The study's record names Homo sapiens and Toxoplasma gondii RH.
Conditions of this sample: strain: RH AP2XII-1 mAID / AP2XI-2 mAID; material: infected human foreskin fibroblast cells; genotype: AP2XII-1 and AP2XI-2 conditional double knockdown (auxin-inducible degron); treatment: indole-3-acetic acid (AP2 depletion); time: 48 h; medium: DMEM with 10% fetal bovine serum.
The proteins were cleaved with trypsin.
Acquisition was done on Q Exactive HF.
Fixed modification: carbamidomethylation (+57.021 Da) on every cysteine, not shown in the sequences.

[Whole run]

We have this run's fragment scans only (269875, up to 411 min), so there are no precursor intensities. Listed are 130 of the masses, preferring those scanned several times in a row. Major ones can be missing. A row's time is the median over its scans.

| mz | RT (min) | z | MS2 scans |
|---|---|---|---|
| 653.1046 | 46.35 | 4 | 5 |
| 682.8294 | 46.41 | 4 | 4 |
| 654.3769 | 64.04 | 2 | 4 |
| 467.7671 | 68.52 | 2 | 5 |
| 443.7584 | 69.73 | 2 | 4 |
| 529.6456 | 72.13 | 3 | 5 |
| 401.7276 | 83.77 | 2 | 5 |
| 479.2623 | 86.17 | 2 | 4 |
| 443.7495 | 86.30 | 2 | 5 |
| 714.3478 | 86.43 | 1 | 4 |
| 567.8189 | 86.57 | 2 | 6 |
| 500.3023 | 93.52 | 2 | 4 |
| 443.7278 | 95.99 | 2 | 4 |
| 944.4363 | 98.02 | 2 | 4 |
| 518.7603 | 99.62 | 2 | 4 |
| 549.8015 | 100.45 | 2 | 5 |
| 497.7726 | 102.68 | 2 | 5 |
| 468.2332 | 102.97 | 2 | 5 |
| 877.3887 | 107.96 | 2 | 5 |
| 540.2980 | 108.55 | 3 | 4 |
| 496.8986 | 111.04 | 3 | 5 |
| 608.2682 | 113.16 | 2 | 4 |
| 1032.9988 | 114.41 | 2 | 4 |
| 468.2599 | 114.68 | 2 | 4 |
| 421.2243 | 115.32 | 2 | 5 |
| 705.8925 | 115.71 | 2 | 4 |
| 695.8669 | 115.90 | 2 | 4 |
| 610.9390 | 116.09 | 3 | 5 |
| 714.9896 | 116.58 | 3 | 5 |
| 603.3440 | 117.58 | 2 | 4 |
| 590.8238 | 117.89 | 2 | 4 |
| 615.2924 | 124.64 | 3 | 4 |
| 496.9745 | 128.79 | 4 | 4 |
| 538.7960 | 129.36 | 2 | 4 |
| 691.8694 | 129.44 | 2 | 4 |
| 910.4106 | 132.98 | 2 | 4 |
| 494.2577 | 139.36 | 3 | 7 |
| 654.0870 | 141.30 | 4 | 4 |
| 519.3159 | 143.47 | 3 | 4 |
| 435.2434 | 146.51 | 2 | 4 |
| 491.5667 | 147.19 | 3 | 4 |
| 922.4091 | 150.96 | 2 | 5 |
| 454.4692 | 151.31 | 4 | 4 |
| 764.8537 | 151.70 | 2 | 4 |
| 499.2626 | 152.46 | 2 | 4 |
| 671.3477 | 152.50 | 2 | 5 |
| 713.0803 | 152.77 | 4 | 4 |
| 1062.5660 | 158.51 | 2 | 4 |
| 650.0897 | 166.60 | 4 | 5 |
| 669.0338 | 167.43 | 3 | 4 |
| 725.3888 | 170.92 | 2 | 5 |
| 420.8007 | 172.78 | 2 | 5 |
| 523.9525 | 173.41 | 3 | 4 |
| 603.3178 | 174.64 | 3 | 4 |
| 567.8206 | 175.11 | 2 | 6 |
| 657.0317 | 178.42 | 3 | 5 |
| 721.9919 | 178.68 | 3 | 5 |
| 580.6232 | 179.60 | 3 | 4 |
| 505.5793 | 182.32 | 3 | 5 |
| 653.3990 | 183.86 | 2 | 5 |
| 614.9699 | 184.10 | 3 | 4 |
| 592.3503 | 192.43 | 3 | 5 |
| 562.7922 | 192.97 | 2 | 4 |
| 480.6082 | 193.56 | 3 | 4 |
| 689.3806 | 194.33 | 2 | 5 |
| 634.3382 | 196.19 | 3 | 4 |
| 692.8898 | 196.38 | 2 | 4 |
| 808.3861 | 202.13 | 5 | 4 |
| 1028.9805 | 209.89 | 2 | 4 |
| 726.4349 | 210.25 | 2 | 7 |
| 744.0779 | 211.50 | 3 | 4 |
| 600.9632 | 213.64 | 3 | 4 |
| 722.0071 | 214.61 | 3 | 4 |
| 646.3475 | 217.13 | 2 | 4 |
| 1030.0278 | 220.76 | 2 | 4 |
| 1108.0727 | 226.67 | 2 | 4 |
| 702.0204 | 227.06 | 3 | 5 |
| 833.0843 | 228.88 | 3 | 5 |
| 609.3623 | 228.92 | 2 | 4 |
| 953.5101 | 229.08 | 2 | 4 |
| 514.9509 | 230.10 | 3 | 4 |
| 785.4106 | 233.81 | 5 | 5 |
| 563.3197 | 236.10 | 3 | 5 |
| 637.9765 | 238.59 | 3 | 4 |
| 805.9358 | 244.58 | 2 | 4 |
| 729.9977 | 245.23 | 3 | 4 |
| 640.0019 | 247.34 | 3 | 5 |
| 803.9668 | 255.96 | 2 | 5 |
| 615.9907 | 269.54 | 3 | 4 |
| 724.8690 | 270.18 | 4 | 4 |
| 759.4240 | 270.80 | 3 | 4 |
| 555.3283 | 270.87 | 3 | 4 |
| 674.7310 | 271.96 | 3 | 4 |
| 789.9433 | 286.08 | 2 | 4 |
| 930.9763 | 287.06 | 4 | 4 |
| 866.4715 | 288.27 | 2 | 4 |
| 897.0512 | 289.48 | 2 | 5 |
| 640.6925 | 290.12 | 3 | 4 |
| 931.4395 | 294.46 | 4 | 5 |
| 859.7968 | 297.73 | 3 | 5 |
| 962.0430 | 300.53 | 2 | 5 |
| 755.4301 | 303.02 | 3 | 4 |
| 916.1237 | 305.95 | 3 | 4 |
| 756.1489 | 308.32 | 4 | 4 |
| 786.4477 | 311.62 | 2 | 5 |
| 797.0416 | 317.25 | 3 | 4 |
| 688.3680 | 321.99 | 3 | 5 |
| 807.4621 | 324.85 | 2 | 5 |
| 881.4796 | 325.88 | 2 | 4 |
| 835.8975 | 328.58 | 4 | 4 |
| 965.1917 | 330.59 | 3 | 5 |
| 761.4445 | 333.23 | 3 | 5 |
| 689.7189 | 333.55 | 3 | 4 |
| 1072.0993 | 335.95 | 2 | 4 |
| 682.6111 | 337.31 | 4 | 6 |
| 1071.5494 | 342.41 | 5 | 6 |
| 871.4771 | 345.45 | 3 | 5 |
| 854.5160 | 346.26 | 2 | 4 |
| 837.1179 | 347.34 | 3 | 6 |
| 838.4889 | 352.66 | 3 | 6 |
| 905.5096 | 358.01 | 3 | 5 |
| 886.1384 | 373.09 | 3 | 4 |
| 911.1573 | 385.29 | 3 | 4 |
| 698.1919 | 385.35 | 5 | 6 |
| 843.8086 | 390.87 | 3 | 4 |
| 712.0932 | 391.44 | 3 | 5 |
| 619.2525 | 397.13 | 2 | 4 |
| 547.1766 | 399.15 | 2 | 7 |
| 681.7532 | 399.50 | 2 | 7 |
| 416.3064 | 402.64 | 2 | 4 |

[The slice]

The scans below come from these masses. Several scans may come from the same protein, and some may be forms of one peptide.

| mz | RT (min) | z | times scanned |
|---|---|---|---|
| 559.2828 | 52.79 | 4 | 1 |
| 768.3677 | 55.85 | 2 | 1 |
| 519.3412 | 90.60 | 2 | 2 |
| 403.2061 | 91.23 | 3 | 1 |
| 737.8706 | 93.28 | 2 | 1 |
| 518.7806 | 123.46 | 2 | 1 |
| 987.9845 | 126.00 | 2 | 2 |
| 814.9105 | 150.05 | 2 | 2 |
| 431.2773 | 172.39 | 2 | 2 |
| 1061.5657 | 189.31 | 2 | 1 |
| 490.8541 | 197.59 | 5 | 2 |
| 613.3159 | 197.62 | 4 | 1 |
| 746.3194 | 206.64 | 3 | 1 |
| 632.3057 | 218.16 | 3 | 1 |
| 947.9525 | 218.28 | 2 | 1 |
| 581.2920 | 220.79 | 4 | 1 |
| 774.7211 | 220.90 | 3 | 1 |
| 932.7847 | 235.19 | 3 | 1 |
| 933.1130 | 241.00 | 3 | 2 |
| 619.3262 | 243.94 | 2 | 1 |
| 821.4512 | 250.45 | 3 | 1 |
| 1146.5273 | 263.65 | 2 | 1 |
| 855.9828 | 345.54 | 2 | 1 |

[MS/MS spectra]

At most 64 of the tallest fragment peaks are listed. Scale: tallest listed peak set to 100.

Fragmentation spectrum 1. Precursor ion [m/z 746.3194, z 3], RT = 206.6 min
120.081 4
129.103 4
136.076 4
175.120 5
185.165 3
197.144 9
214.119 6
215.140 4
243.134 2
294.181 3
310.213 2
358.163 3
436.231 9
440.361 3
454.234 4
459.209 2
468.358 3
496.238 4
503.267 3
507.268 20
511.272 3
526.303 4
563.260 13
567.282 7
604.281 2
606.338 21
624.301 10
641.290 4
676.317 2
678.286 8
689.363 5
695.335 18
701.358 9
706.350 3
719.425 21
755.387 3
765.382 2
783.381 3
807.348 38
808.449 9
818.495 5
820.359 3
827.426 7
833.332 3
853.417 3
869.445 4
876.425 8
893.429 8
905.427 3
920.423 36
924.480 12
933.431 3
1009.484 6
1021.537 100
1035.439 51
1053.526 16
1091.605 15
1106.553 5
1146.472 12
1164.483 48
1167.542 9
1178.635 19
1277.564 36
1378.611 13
Hits: no reliable match
Some peaks fit a peptide that may have been co-isolated: VNVSGLILAGSADFK, charge 2, m/z 745.92; its peaks: b2 214.119, y2 294.181, y5 567.282, y6 624.301, y7 695.335, y11 1091.605, y12 1178.635

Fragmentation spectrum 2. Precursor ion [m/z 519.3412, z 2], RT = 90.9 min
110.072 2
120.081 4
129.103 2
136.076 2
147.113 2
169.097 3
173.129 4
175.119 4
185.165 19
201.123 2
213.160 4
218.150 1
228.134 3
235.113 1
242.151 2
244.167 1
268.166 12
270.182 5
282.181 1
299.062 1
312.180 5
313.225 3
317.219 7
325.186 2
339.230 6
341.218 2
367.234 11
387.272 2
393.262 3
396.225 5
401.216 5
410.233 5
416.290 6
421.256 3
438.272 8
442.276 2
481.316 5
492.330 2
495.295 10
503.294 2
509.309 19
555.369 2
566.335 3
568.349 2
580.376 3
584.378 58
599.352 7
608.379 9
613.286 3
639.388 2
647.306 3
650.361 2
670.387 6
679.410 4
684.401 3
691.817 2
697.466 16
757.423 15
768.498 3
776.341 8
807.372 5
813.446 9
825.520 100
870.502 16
Hits:
  LVGALPAVVAK (99%)
From: Glutaredoxin domain-containing protein (BN1205_035940, B9PNS0, Toxoplasma gondii)
Marked peaks:
mz,ion
825.520,y9
584.378,y6
185.165,a2
697.466,y7
268.166,int. PAV
367.234,int. PAVV
438.272,int. PAVVA
317.219,y3
416.290,y4
270.182,b3
213.160,b2
313.225,a4
768.498,y8
228.134,int. VGA
169.097,int. PA
129.103,y1-H2O
147.113,y1
242.151,int. GAL
341.218,b4
201.123,y2-NH3
282.181,int. ALP
218.150,y2
244.167,y5++

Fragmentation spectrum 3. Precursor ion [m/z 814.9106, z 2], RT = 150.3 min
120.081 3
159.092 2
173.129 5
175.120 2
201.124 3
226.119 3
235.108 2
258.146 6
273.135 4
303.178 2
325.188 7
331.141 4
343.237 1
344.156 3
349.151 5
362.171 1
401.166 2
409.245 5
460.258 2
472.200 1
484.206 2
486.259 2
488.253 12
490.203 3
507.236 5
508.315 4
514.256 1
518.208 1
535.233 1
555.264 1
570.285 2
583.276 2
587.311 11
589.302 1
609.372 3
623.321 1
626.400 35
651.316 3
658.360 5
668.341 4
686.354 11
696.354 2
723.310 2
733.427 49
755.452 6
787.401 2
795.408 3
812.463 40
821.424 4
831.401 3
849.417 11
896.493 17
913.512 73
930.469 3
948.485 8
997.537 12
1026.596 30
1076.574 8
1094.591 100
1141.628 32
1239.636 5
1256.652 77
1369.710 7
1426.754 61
Hits:
  FSNWPTYPQVYVK (99%)
From: Glutaredoxin domain-containing protein (BN1205_035940, B9PNS0, Toxoplasma gondii)
Marked peaks:
mz,ion
1094.591,y9
733.427,y6
896.493,y7
997.537,y8
488.253,int. YPQV
686.354,int. PTYPQV
1076.574,y9-H2O
325.188,int. PQV
349.151,b3
507.236,a4
409.245,y3
331.141,b3-H2O
508.315,y4
120.081,immonium F
159.092,immonium W
235.108,b2
518.208,b4-NH3
362.171,int. PTY
535.233,b4
Another precursor seems to contribute: TVGIDDLTGEPLIQR, charge 2, m/z 813.94; its peaks: y1 175.120, b2 201.124, b3 258.146, y2 303.178, b5 486.259, y5 626.400, y7 812.463, y8 913.512, y9 1026.596, y10 1141.628, y11 1256.652, y13 1426.754

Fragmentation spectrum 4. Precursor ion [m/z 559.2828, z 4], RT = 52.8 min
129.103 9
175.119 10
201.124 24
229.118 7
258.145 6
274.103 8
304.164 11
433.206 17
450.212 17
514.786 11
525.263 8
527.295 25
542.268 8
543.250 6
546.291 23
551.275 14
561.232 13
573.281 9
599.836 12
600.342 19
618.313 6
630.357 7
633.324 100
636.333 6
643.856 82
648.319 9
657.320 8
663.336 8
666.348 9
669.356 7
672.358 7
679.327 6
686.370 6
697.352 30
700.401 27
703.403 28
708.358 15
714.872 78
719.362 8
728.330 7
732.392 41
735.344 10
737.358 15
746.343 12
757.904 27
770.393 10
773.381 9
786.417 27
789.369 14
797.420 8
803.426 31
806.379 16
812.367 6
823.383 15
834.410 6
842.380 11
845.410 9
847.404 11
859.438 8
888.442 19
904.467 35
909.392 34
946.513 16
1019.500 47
Hits:
  DLQPSHQPPSKDTAVSLEER (99%)
From: Glutaredoxin domain-containing protein (BN1205_035940, B9PNS0, Toxoplasma gondii)
Marked peaks:
mz,ion
633.324,y5
714.872,y13++
1019.500,y9
732.392,y6
904.467,y8
803.426,y7
201.124,a2
546.291,y4
433.206,y3
450.212,int. QPSH
806.379,b7
304.164,y2
175.119,y1
770.393,y14-NH3++
666.348,y12++
657.320,b12-NH3++
229.118,b2
258.145,int. AVS

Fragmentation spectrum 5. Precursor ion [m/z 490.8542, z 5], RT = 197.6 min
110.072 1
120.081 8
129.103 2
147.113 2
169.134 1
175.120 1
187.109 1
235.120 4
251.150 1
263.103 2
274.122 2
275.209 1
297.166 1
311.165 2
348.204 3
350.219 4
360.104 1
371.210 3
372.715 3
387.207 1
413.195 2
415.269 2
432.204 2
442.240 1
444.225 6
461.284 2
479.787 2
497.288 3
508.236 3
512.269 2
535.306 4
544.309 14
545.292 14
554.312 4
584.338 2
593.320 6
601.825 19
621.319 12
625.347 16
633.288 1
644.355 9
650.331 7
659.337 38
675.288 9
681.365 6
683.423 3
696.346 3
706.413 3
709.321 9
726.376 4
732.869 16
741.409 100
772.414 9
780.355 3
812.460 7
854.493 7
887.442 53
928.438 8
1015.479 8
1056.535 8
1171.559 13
Hits:
  LVHFGAFDVFDDEEVREGLKK (99%)
From: Glutaredoxin domain-containing protein (BN1205_035940, B9PNS0, Toxoplasma gondii)
Marked peaks:
mz,ion
887.442,b8
659.337,y11++
601.825,y10++
625.347,b6
732.869,y12++
544.309,y9++
772.414,b7
120.081,immonium F
650.331,y11-H2O++
593.320,y10-NH3++
444.225,b8++
350.219,b3
554.312,b5
535.306,y9-H2O++
497.288,b4
263.103,int. FD
415.269,y7++
413.195,int. HFGA
129.103,y1-H2O
479.787,y8++
147.113,y1
275.209,y2
110.072,immonium H
442.240,int. VREG
360.104,int. DDE

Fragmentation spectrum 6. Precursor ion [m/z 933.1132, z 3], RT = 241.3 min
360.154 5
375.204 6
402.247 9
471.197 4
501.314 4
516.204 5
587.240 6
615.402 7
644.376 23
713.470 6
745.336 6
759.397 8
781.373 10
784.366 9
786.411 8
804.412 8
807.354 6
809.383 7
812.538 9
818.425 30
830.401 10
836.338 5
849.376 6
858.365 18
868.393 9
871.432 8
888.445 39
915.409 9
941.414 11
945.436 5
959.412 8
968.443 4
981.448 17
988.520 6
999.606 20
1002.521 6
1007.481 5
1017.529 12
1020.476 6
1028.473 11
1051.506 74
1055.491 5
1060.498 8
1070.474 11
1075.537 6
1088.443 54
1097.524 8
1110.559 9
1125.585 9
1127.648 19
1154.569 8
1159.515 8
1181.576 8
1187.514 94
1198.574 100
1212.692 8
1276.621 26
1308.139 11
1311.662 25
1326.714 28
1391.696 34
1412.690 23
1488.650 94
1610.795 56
Hits:
  CFAHAN(deam)GVTEVPTTIFYEDGELLGR (95%)
From: Glutaredoxin domain-containing protein (BN1205_035940, B9PNS0, Toxoplasma gondii)
Marked peaks:
mz,ion
1198.574,y10
1187.514,b11
1051.506,y9
1610.795,y14
1088.443,b10
888.445,y8
1311.662,y11
1412.690,y12
644.376,y6
858.365,b8
1159.515,a11
759.397,y7
959.412,b9
871.432,y8-NH3
1097.524,y20-NH3++
587.240,b5
516.204,b4
471.197,b9-H2O++

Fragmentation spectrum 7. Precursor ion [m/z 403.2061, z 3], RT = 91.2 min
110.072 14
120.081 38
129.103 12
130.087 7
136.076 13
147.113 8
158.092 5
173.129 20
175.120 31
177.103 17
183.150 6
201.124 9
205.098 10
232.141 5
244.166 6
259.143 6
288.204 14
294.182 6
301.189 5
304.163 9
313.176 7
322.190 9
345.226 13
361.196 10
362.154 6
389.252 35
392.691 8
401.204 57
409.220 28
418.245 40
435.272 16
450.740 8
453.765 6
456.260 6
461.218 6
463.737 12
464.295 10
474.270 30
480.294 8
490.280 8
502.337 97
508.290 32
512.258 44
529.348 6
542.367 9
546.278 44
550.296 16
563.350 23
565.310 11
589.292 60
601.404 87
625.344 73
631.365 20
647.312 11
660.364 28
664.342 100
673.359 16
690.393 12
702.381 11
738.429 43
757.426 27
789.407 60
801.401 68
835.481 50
Hits:
  SPPHEWIWR (90%)
From: Central domain galactose oxidase (BN1205_045940, V4ZCW7, Toxoplasma gondii)
Marked peaks:
mz,ion
789.407,y5
175.120,y1
660.364,y4
110.072,immonium H
463.737,y6++
361.196,y2
158.092,y1-NH3

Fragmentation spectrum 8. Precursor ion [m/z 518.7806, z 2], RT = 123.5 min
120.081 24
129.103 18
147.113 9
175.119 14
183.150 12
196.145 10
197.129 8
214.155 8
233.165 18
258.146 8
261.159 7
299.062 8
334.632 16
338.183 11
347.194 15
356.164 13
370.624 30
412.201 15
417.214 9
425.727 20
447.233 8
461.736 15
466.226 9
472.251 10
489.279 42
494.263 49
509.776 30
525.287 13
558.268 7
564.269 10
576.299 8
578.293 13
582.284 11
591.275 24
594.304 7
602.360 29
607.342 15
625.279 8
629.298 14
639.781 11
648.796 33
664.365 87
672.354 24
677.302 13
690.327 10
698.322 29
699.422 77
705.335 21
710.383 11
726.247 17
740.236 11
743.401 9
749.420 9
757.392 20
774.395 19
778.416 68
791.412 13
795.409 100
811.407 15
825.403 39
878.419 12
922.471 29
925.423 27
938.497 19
Hits:
  QLMGIFAEK (99%)
From: Glutaredoxin domain-containing protein (BN1205_035940, B9PNS0, Toxoplasma gondii)
Marked peaks:
mz,ion
795.409,y7
664.365,y6
494.263,y4
509.776,p-H2O++
120.081,immonium F
672.354,b6-H2O
129.103,y1-H2O
347.194,y3
412.201,b4-H2O
607.342,y5
525.287,b5-H2O
356.164,b3-NH3
743.401,b7-H2O
147.113,y1
258.146,y2-H2O
214.155,a2

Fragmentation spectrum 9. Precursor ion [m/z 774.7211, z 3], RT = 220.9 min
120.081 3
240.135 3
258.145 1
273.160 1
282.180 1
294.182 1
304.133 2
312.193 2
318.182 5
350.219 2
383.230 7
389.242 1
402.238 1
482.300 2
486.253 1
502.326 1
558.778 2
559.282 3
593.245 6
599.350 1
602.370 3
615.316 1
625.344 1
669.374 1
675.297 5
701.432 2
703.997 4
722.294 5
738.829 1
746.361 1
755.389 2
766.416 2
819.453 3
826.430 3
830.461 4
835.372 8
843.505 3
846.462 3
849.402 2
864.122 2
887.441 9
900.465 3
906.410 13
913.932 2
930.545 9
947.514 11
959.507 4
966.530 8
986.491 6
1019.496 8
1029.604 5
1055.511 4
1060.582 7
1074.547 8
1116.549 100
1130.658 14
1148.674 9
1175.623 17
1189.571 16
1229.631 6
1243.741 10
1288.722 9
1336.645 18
Relative to scan 5, this peptide measures about 128.09 Da lighter. Recurring here: that scan's b3, b6 and b8.
Hits:
  LVHFGAFDVFDDEEVREGLK (99%)
From: Glutaredoxin domain-containing protein (BN1205_035940, B9PNS0, Toxoplasma gondii)
Marked peaks:
mz,ion
1336.645,y11
1189.571,y10
887.441,b8
1074.547,y9
986.491,b9
703.997,y18+++
830.461,y7
1055.511,y18++
959.507,y8
120.081,immonium F
602.370,y5
350.219,b3
849.402,y14++
701.432,y6
625.344,b6

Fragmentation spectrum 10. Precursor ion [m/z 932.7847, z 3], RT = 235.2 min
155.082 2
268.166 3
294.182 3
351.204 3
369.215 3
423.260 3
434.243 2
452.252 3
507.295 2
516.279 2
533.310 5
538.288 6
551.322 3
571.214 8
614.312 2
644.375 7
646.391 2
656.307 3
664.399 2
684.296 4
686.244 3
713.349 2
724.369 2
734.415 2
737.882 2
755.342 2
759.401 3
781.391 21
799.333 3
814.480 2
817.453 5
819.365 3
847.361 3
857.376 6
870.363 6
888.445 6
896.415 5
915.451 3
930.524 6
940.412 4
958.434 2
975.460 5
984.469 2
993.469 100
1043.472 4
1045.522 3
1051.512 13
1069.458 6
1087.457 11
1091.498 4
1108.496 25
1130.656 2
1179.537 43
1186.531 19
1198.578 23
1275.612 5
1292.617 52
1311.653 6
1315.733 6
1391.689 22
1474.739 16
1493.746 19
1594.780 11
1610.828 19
Compared with scan 6, the neutral mass is about 0.99 Da lighter. Shared peaks include scan 6's y6, y7, y8, y9, y10, y11 and y14. Shifted by that mass: that scan's b8 to 857.376, b9 to 958.434, b10 to 1087.457, b11 to 1186.531.
Hits:
  CFAHANGVTEVPTTIFYEDGELLGR (90%)
From: Glutaredoxin domain-containing protein (BN1205_035940, B9PNS0, Toxoplasma gondii)
Marked peaks:
mz,ion
1198.578,y10
1610.828,y14
1186.531,b11
1051.512,y9
1087.457,b10
644.375,y6
1311.653,y11
888.445,y8
1069.458,b10-H2O
857.376,b8
684.296,b13-NH3++
940.412,b9-H2O
294.182,y5++
759.401,y7
958.434,b9

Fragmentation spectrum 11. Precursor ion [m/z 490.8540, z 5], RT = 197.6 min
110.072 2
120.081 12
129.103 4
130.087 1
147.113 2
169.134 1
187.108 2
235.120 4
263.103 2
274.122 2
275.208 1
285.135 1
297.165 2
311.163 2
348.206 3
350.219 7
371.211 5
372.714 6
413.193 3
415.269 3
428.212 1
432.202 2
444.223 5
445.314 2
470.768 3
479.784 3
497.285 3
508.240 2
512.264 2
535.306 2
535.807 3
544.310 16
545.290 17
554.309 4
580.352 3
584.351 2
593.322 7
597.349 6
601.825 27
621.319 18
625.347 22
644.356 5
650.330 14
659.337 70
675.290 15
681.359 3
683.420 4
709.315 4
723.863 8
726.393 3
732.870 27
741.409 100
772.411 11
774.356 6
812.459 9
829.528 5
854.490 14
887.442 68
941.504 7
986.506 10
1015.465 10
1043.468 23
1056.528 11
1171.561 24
The same precursor as scan 5 and at about the same time. Recurring here: scan 5's y1, y2, y7++, y8++, y9++, y10++, y11++ and y12++.
Hits:
  LVHFGAFDVFDDEEVREGLKK (99%)
From: Glutaredoxin domain-containing protein (BN1205_035940, B9PNS0, Toxoplasma gondii)
Marked peaks:
mz,ion
659.337,y11++
887.442,b8
601.825,y10++
732.870,y12++
625.347,b6
544.310,y9++
650.330,y11-H2O++
120.081,immonium F
772.411,b7
986.506,b9
723.863,y12-H2O++
350.219,b3
597.349,a6
829.528,y7
444.223,b8++
554.309,b5
129.103,y1-H2O
479.784,y8++
497.285,b4
415.269,y7++
413.193,int. HFGA
263.103,int. FD
147.113,y1
535.306,y9-H2O++
445.314,y4
110.072,immonium H
275.208,y2
130.087,y1-NH3
285.135,int. HF

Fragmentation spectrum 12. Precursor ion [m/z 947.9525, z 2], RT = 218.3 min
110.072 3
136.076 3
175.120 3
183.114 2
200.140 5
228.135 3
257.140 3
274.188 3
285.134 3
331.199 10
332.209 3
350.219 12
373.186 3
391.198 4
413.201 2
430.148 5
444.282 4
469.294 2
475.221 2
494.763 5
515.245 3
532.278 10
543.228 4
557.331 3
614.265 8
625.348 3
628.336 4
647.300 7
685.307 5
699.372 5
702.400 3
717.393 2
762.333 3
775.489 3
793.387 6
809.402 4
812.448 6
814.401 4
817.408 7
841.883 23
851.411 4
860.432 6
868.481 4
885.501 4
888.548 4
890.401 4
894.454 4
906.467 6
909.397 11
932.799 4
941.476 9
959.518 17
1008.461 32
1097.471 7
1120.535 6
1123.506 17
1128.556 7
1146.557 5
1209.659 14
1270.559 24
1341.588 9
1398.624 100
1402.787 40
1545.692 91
Compared with scan 9, the neutral mass is about 427.25 Da lighter. The peaks in common include that scan's b3 and b6. Shifted by that mass: that scan's y5 to 175.120 (y1 here), y6 to 274.188 (y2 here), y9 to 647.300 (y5 here), y10 to 762.333 (y6 here), y11 to 909.397 (y7 here).
Hits:
  LVHFGAFDVFDDEEVR (99%)
From: Glutaredoxin domain-containing protein (BN1205_035940, B9PNS0, Toxoplasma gondii)
Marked peaks:
mz,ion
1398.624,y12
1545.692,y13
1008.461,y8
1270.559,y10
841.883,y14++
1123.506,y9
350.219,b3
909.397,y7
532.278,y4
1341.588,y11
647.300,y5
257.140,int. HF-CO
332.209,b3-H2O
515.245,y4-NH3
762.333,y6
175.120,y1
625.348,b6
274.188,y2
285.134,int. HF
110.072,immonium H

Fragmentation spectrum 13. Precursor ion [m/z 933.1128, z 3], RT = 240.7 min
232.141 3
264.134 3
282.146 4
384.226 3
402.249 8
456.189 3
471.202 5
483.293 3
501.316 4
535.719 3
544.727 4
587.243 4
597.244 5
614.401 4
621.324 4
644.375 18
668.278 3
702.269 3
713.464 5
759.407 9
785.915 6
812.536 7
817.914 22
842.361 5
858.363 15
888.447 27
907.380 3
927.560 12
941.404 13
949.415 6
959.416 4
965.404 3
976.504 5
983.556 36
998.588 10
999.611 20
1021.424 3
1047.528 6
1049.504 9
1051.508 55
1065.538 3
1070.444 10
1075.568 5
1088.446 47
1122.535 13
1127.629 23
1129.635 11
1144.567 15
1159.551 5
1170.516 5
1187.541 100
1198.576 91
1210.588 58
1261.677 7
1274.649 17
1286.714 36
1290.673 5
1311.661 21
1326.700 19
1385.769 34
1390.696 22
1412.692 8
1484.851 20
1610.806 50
Same precursor as scan 6. The peaks in common include scan 6's y6, y7, y8, y9, y10, y11, y12 and y14.
Hits:
  CFAHAN(deam)GVTEVPTTIFYEDGELLGR (98%)
From: Glutaredoxin domain-containing protein (BN1205_035940, B9PNS0, Toxoplasma gondii)
Marked peaks:
mz,ion
1198.576,y10
1051.508,y9
1610.806,y14
1088.446,b10
888.447,y8
1311.661,y11
644.375,y6
858.363,b8
941.404,b9-H2O
1070.444,b10-H2O
759.407,y7
1412.692,y12
1170.516,b21++
471.202,b9-H2O++
959.416,b9
587.243,b5
544.727,b10++
535.719,b10-H2O++
702.269,b6
232.141,y2

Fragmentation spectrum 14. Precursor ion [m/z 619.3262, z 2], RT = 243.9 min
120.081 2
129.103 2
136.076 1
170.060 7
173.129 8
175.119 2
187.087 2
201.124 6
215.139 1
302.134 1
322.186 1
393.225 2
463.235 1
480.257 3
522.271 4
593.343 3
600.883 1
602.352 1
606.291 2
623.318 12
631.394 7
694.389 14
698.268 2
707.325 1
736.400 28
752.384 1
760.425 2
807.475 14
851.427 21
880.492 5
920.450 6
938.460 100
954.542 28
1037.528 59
Hits:
  SLVSDLTEAFR (99%)
From: Histidine acid phosphatase domain containing protein (BN1205_093070, B6K9Y6, Toxoplasma gondii)
Marked peaks:
mz,ion
938.460,y8
1037.528,y9
736.400,y6
851.427,y7
623.318,y5
173.129,a2
201.124,b2
920.450,y8-H2O
522.271,y4
120.081,immonium F
393.225,y3
175.119,y1
606.291,y5-NH3
322.186,y2
215.139,int. LT
302.134,int. VSD

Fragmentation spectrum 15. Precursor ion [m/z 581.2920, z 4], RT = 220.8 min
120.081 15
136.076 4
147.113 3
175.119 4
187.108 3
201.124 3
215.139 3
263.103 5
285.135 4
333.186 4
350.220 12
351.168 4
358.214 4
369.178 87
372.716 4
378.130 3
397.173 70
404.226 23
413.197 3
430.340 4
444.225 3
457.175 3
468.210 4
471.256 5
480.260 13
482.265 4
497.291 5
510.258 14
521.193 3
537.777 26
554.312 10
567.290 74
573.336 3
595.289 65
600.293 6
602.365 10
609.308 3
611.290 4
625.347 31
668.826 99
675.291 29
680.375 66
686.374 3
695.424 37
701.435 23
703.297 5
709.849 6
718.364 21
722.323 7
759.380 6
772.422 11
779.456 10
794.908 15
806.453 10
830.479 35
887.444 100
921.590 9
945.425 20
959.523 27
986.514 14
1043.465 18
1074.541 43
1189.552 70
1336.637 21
Same neutral mass as scan 9, at another charge and at about the same time. Recurring here: that scan's b8, y5, y6, y7, y8, y9, y10 and y11.
Hits:
  LVHFGAFDVFDDEEVREGLK (99%)
From: Glutaredoxin domain-containing protein (BN1205_035940, B9PNS0, Toxoplasma gondii)
Marked peaks:
mz,ion
887.444,b8
668.826,y11++
567.290,b10++
1189.552,y10
595.289,y10++
1074.541,y9
830.479,y7
625.347,b6
959.523,y8
537.777,y9++
701.435,y6
1336.637,y11
718.364,y12++
120.081,immonium F
986.514,b9
480.260,y8++
350.220,b3
772.422,b7
554.312,b5
602.365,y5
709.849,y12-NH3++
263.103,int. FD
471.256,y8-H2O++
497.291,b4
285.135,int. HF
444.225,b8++
147.113,y1
413.197,int. HFGA
378.130,int. FDD

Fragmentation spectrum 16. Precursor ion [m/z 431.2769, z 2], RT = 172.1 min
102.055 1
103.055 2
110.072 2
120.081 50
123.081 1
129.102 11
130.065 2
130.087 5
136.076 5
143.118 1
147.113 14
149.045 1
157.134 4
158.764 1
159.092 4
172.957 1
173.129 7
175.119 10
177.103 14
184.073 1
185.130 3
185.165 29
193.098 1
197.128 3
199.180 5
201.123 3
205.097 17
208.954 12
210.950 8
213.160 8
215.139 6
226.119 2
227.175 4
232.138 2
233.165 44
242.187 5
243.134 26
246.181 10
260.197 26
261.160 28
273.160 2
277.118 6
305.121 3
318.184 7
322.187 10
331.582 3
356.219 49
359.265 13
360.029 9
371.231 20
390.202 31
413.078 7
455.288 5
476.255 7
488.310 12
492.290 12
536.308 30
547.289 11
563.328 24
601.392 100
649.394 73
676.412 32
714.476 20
Hits:
  FLLELVK (98%)
From: Histidine acid phosphatase domain containing protein (BN1205_093070, B6K9Y6, Toxoplasma gondii)
Marked peaks:
mz,ion
601.392,y5
120.081,immonium F
356.219,int. LLE
233.165,a2
261.160,b2
714.476,y6
147.113,y1
359.265,y3
488.310,y4
129.102,y1-H2O
246.181,y2
130.087,y1-NH3
455.288,int. LELV
102.055,immonium E

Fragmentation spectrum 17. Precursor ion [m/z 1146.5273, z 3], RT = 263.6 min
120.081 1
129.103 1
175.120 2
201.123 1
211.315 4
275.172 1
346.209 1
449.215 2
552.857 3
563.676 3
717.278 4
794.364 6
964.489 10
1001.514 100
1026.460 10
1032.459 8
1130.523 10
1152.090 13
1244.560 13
Hits: none found

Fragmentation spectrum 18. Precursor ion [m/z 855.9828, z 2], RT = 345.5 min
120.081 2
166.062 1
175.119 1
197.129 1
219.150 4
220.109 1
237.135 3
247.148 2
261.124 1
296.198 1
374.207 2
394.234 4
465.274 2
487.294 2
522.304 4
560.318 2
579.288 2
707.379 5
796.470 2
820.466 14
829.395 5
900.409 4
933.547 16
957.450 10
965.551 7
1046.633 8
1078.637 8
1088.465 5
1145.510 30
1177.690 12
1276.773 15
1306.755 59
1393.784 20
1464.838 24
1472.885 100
Hits:
  FVASPYLLLFNSLAR (99%)
From: Histidine acid phosphatase domain containing protein (BN1205_093070, B6K9Y6, Toxoplasma gondii)
Marked peaks:
mz,ion
1306.755,y11
1464.838,y13
1393.784,y12
933.547,y8
820.466,y7
1046.633,y9
707.379,y6
219.150,a2
560.318,y5
120.081,immonium F
487.294,int. PYLL
374.207,int. PYL
247.148,b2
175.119,y1
261.124,int. PY

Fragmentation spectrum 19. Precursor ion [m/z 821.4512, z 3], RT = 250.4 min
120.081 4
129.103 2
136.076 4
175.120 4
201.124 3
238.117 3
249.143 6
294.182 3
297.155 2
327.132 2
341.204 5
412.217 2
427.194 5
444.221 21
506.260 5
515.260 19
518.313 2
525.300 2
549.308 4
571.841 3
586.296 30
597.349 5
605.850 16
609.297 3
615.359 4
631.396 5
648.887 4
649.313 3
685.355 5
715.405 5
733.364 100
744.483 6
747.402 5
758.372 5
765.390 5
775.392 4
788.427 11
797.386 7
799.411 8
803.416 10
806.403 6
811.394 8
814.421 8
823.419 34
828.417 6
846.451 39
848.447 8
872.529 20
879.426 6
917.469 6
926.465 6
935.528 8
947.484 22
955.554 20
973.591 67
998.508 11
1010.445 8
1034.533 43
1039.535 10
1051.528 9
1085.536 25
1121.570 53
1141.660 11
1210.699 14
Hits:
  LLGPHLLQTPASLSSTLFAAPGDR (50%)
  LLGPHLLQTPASLSSTIFAAPGDR (50%)
From: Central domain galactose oxidase (BN1205_045940, V4ZCW7, Toxoplasma gondii)
Marked peaks (top candidate):
mz,ion
733.364,y7
973.591,b9
1121.570,y11
1034.533,y10
846.451,y8
586.296,y6
947.484,y9
444.221,y4
872.529,b8
515.260,y5
605.850,b12-H2O++
1210.699,b12-H2O
1141.660,b11
744.483,b7
631.396,b6
427.194,y4-NH3
175.120,y1
120.081,immonium F
201.124,int. SL
518.313,b5
297.155,int. AAPG

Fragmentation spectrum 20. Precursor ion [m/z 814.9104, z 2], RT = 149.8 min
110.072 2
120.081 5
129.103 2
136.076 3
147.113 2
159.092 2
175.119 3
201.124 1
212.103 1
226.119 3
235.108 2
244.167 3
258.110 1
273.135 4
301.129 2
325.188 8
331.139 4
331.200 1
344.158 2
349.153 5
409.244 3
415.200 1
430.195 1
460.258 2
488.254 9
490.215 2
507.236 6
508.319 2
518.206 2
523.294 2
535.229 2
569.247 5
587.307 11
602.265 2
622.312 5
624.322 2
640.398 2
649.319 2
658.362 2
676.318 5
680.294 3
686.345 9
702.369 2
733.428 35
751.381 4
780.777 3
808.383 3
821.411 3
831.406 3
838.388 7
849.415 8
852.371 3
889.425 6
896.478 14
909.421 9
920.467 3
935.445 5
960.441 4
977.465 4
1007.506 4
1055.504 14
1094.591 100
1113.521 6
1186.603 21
The same precursor as scan 3. Recurring here: that scan's b2, b3, b4, y3, y4, y6, y7 and y9.
Hits:
  FSNWPTYPQVYVK (99%)
From: Glutaredoxin domain-containing protein (BN1205_035940, B9PNS0, Toxoplasma gondii)
Marked peaks:
mz,ion
1094.591,y9
733.428,y6
896.478,y7
488.254,int. YPQV
325.188,int. PQV
507.236,a4
349.153,b3
120.081,immonium F
331.139,b3-H2O
273.135,int. NW-CO
409.244,y3
226.119,int. PQ
136.076,immonium Y
159.092,immonium W
129.103,y1-H2O
518.206,b4-NH3
508.319,y4
301.129,int. NW
235.108,b2
147.113,y1
535.229,b4

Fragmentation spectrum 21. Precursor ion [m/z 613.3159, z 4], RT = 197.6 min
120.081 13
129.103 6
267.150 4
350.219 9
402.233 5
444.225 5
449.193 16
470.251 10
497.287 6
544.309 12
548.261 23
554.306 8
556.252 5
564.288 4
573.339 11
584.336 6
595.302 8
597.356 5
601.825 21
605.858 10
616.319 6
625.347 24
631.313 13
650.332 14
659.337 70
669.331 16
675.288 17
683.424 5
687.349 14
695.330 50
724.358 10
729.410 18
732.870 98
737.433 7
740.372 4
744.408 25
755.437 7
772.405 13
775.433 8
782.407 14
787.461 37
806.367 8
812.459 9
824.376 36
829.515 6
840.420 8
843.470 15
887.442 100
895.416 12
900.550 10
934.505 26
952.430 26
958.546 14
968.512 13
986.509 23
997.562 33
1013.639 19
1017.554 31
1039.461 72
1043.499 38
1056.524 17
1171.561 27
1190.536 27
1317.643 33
Same neutral mass as scan 5, at another charge and at about the same time. Recurring here: scan 5's b6, b7, b8, b8++, y9++, y10++, y11++ and y12++.
Hits:
  LVHFGAFDVFDDEEVREGLKK (99%)
From: Glutaredoxin domain-containing protein (BN1205_035940, B9PNS0, Toxoplasma gondii)
Marked peaks:
mz,ion
887.442,b8
732.870,y12++
659.337,y11++
625.347,b6
986.509,b9
601.825,y10++
782.407,y13++
650.332,y11-H2O++
968.512,b9-H2O
772.405,b7
120.081,immonium F
544.309,y9++
724.358,y12-NH3++
350.219,b3
554.306,b5
829.515,y7
497.287,b4
129.103,y1-H2O
444.225,b8++
Another precursor seems to contribute: LCVNSLISGAEFVNCR, charge 3, m/z 613.64; its peaks: y3 449.193, y4 548.261, b6 687.349, y5 695.330, y6 824.376, y8 952.430, y9 1039.461

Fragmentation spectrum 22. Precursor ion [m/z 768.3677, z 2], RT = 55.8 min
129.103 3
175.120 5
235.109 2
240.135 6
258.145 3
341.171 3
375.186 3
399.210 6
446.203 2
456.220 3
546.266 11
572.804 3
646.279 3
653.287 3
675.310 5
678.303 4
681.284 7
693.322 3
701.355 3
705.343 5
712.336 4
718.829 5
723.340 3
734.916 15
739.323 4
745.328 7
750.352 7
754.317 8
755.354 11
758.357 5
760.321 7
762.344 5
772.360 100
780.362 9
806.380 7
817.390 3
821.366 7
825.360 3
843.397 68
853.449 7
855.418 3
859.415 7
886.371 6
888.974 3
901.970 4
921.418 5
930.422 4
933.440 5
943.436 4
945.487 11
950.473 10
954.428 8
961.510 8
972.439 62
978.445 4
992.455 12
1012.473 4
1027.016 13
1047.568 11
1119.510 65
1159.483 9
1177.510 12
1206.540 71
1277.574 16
Hits:
  VSAASFEAPEGGGEAR isolated at M+1 (99%)
From: Central domain galactose oxidase (BN1205_045940, V4ZCW7, Toxoplasma gondii)
Marked peaks:
mz,ion
772.360,y8
1206.540,y12
843.397,y9
1119.510,y11
972.439,y10
1277.574,y13
546.266,y6
954.428,y10-H2O
240.135,b3-H2O
175.120,y1
675.310,y7
258.145,b3
235.109,int. SF

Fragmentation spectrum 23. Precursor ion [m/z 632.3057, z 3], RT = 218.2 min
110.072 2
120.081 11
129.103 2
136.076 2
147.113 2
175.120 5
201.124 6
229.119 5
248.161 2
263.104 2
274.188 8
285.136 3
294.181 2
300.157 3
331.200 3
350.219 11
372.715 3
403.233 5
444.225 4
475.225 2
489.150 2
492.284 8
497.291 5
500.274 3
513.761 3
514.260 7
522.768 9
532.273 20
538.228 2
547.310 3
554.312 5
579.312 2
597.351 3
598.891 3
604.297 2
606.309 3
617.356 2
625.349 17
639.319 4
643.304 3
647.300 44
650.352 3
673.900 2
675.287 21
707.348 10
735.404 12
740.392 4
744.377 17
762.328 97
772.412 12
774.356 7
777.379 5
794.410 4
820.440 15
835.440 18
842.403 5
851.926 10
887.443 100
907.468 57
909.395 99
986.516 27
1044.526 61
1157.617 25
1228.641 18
The same neutral mass as scan 12, at another charge and at about the same time. Shared peaks include that scan's b3, b6, y1, y2, y4, y5, y6 and y7.
Hits:
  LVHFGAFDVFDDEEVR (99%)
From: Glutaredoxin domain-containing protein (BN1205_035940, B9PNS0, Toxoplasma gondii)
Marked peaks:
mz,ion
887.443,b8
909.395,y7
762.328,y6
647.300,y5
986.516,b9
532.273,y4
625.349,b6
772.412,b7
350.219,b3
120.081,immonium F
274.188,y2
514.260,y4-H2O
201.124,int. EV-CO
403.233,y3
229.119,int. EV
497.291,b4
175.120,y1
554.312,b5
444.225,b8++
597.351,a6
285.136,int. HF
263.104,int. FD
110.072,immonium H
489.150,int. DDEE

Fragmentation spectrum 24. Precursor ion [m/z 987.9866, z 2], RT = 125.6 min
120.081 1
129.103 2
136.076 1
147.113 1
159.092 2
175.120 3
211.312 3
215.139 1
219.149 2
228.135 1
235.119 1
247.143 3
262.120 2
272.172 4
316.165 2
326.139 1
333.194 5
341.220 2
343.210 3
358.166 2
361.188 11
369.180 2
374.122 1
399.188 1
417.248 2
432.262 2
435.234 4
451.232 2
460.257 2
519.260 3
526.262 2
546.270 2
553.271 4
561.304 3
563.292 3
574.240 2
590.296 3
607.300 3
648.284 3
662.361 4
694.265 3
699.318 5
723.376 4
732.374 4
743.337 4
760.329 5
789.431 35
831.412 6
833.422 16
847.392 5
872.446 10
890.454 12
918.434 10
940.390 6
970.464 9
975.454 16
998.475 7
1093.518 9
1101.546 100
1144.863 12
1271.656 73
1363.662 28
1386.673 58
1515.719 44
Hits:
  VFNVEDGLNPGGNVQYPR (99%)
From: Histidine acid phosphatase domain containing protein (BN1205_093070, B6K9Y6, Toxoplasma gondii)
Marked peaks:
mz,ion
1101.546,y10
1271.656,y12
1386.673,y13
1515.719,y14
833.422,y7
890.454,y8
361.188,b3
970.464,b9-H2O
333.194,a3
662.361,y5
743.337,b7-H2O
272.172,y2
435.234,y3
553.271,int. PGGNVQ
563.292,y4
175.120,y1
247.143,b2
546.270,y4-NH3
262.120,int. FN
219.149,a2
432.262,a4
460.257,b4
228.135,int. LN
120.081,immonium F
136.076,immonium Y

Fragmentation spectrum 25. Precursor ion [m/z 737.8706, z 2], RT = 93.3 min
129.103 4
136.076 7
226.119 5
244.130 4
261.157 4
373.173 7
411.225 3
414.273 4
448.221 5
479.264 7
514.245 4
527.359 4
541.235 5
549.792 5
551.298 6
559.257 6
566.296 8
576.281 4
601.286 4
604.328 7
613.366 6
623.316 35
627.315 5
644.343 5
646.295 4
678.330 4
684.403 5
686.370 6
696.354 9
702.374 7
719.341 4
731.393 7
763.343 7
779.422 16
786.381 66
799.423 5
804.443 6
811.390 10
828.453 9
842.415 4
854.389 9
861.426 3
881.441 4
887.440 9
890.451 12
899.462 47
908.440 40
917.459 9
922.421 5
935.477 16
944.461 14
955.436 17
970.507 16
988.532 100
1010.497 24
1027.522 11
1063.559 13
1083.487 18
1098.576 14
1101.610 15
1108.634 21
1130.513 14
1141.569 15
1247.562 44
Hits:
  LGYNQLYGSGGFAK (99%)
From: Histidine acid phosphatase domain containing protein (BN1205_093070, B6K9Y6, Toxoplasma gondii)
Marked peaks:
mz,ion
786.381,y8
899.462,y9
623.316,y7
1010.497,y10-NH3
1141.569,y11
1027.522,y10
566.296,y6
479.264,y5
136.076,immonium Y
559.257,b5-NH3
448.221,b4
576.281,b5
129.103,y1-H2O

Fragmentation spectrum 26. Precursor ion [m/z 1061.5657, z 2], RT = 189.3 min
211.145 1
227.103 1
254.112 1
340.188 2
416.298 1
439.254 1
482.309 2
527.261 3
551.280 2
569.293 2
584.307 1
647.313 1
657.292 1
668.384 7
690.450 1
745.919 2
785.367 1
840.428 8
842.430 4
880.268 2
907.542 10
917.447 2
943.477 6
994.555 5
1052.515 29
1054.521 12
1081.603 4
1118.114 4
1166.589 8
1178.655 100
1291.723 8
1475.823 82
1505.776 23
Hits:
  LDFPSSPSLPSSPSLQPLPR (90%)
From: Central domain galactose oxidase (BN1205_045940, V4ZCW7, Toxoplasma gondii)
Marked peaks:
mz,ion
1178.655,y11
1475.823,y14
907.542,y8
1291.723,y12
994.555,y9
1081.603,y10
482.309,y4
569.293,int. PSSPSL
647.313,b6
211.145,int. LP

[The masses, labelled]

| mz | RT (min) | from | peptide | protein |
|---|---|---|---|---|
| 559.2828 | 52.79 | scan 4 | DLQPSHQPPSKDTAVSLEER | Glutaredoxin domain-containing protein (B9PNS0) |
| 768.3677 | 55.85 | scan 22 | VSAASFEAPEGGGEAR isolated at M+1 | Central domain galactose oxidase (V4ZCW7) |
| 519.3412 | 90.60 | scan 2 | LVGALPAVVAK | Glutaredoxin domain-containing protein (B9PNS0) |
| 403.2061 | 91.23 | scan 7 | SPPHEWIWR | Central domain galactose oxidase (V4ZCW7) |
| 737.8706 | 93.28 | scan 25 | LGYNQLYGSGGFAK | Histidine acid phosphatase domain containing protein (B6K9Y6) |
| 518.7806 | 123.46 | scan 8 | QLMGIFAEK | Glutaredoxin domain-containing protein (B9PNS0) |
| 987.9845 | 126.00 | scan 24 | VFNVEDGLNPGGNVQYPR | Histidine acid phosphatase domain containing protein (B6K9Y6) |
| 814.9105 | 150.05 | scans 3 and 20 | FSNWPTYPQVYVK | Glutaredoxin domain-containing protein (B9PNS0) |
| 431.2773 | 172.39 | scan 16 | FLLELVK | Histidine acid phosphatase domain containing protein (B6K9Y6) |
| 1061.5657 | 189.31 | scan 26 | LDFPSSPSLPSSPSLQPLPR | Central domain galactose oxidase (V4ZCW7) |
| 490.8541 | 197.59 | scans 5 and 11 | LVHFGAFDVFDDEEVREGLKK | Glutaredoxin domain-containing protein (B9PNS0) |
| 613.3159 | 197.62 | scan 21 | LVHFGAFDVFDDEEVREGLKK | Glutaredoxin domain-containing protein (B9PNS0) |
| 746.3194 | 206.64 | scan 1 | unassigned | - |
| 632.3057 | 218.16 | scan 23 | LVHFGAFDVFDDEEVR | Glutaredoxin domain-containing protein (B9PNS0) |
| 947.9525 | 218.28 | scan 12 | LVHFGAFDVFDDEEVR | Glutaredoxin domain-containing protein (B9PNS0) |
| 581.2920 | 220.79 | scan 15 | LVHFGAFDVFDDEEVREGLK | Glutaredoxin domain-containing protein (B9PNS0) |
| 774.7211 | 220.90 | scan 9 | LVHFGAFDVFDDEEVREGLK | Glutaredoxin domain-containing protein (B9PNS0) |
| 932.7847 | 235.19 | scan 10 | CFAHANGVTEVPTTIFYEDGELLGR | Glutaredoxin domain-containing protein (B9PNS0) |
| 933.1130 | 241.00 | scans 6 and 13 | CFAHAN(deam)GVTEVPTTIFYEDGELLGR | Glutaredoxin domain-containing protein (B9PNS0) |
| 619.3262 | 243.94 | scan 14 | SLVSDLTEAFR | Histidine acid phosphatase domain containing protein (B6K9Y6) |
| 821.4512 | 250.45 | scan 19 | LLGPHLLQTPASLSSTLFAAPGDR (I or L uncertain) | Central domain galactose oxidase (V4ZCW7) |
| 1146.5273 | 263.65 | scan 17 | unassigned | - |
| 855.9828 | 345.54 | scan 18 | FVASPYLLLFNSLAR | Histidine acid phosphatase domain containing protein (B6K9Y6) |

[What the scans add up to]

- Scans 2, 3, 4, 5, 6, 8, 9, 10, 11, 12, 13, 15, 20, 21 and 23: 8 peptides of Glutaredoxin domain-containing protein (BN1205_035940, B9PNS0, Toxoplasma gondii). These scans cover residues 65-100, 119-138, 166-174 and 176-209 of its 238 residues.
- Scans 7, 19, 22 and 26: 4 peptides of Central domain galactose oxidase (BN1205_045940, V4ZCW7, Toxoplasma gondii). These scans cover residues 36-59, 480-488, 527-542 and 736-755 of its 1403 residues.
- Scans 14, 16, 18, 24 and 25: 5 peptides of Histidine acid phosphatase domain containing protein (BN1205_093070, B6K9Y6, Toxoplasma gondii). These scans cover residues 380-419, 493-499 and 514-531 of its 598 residues.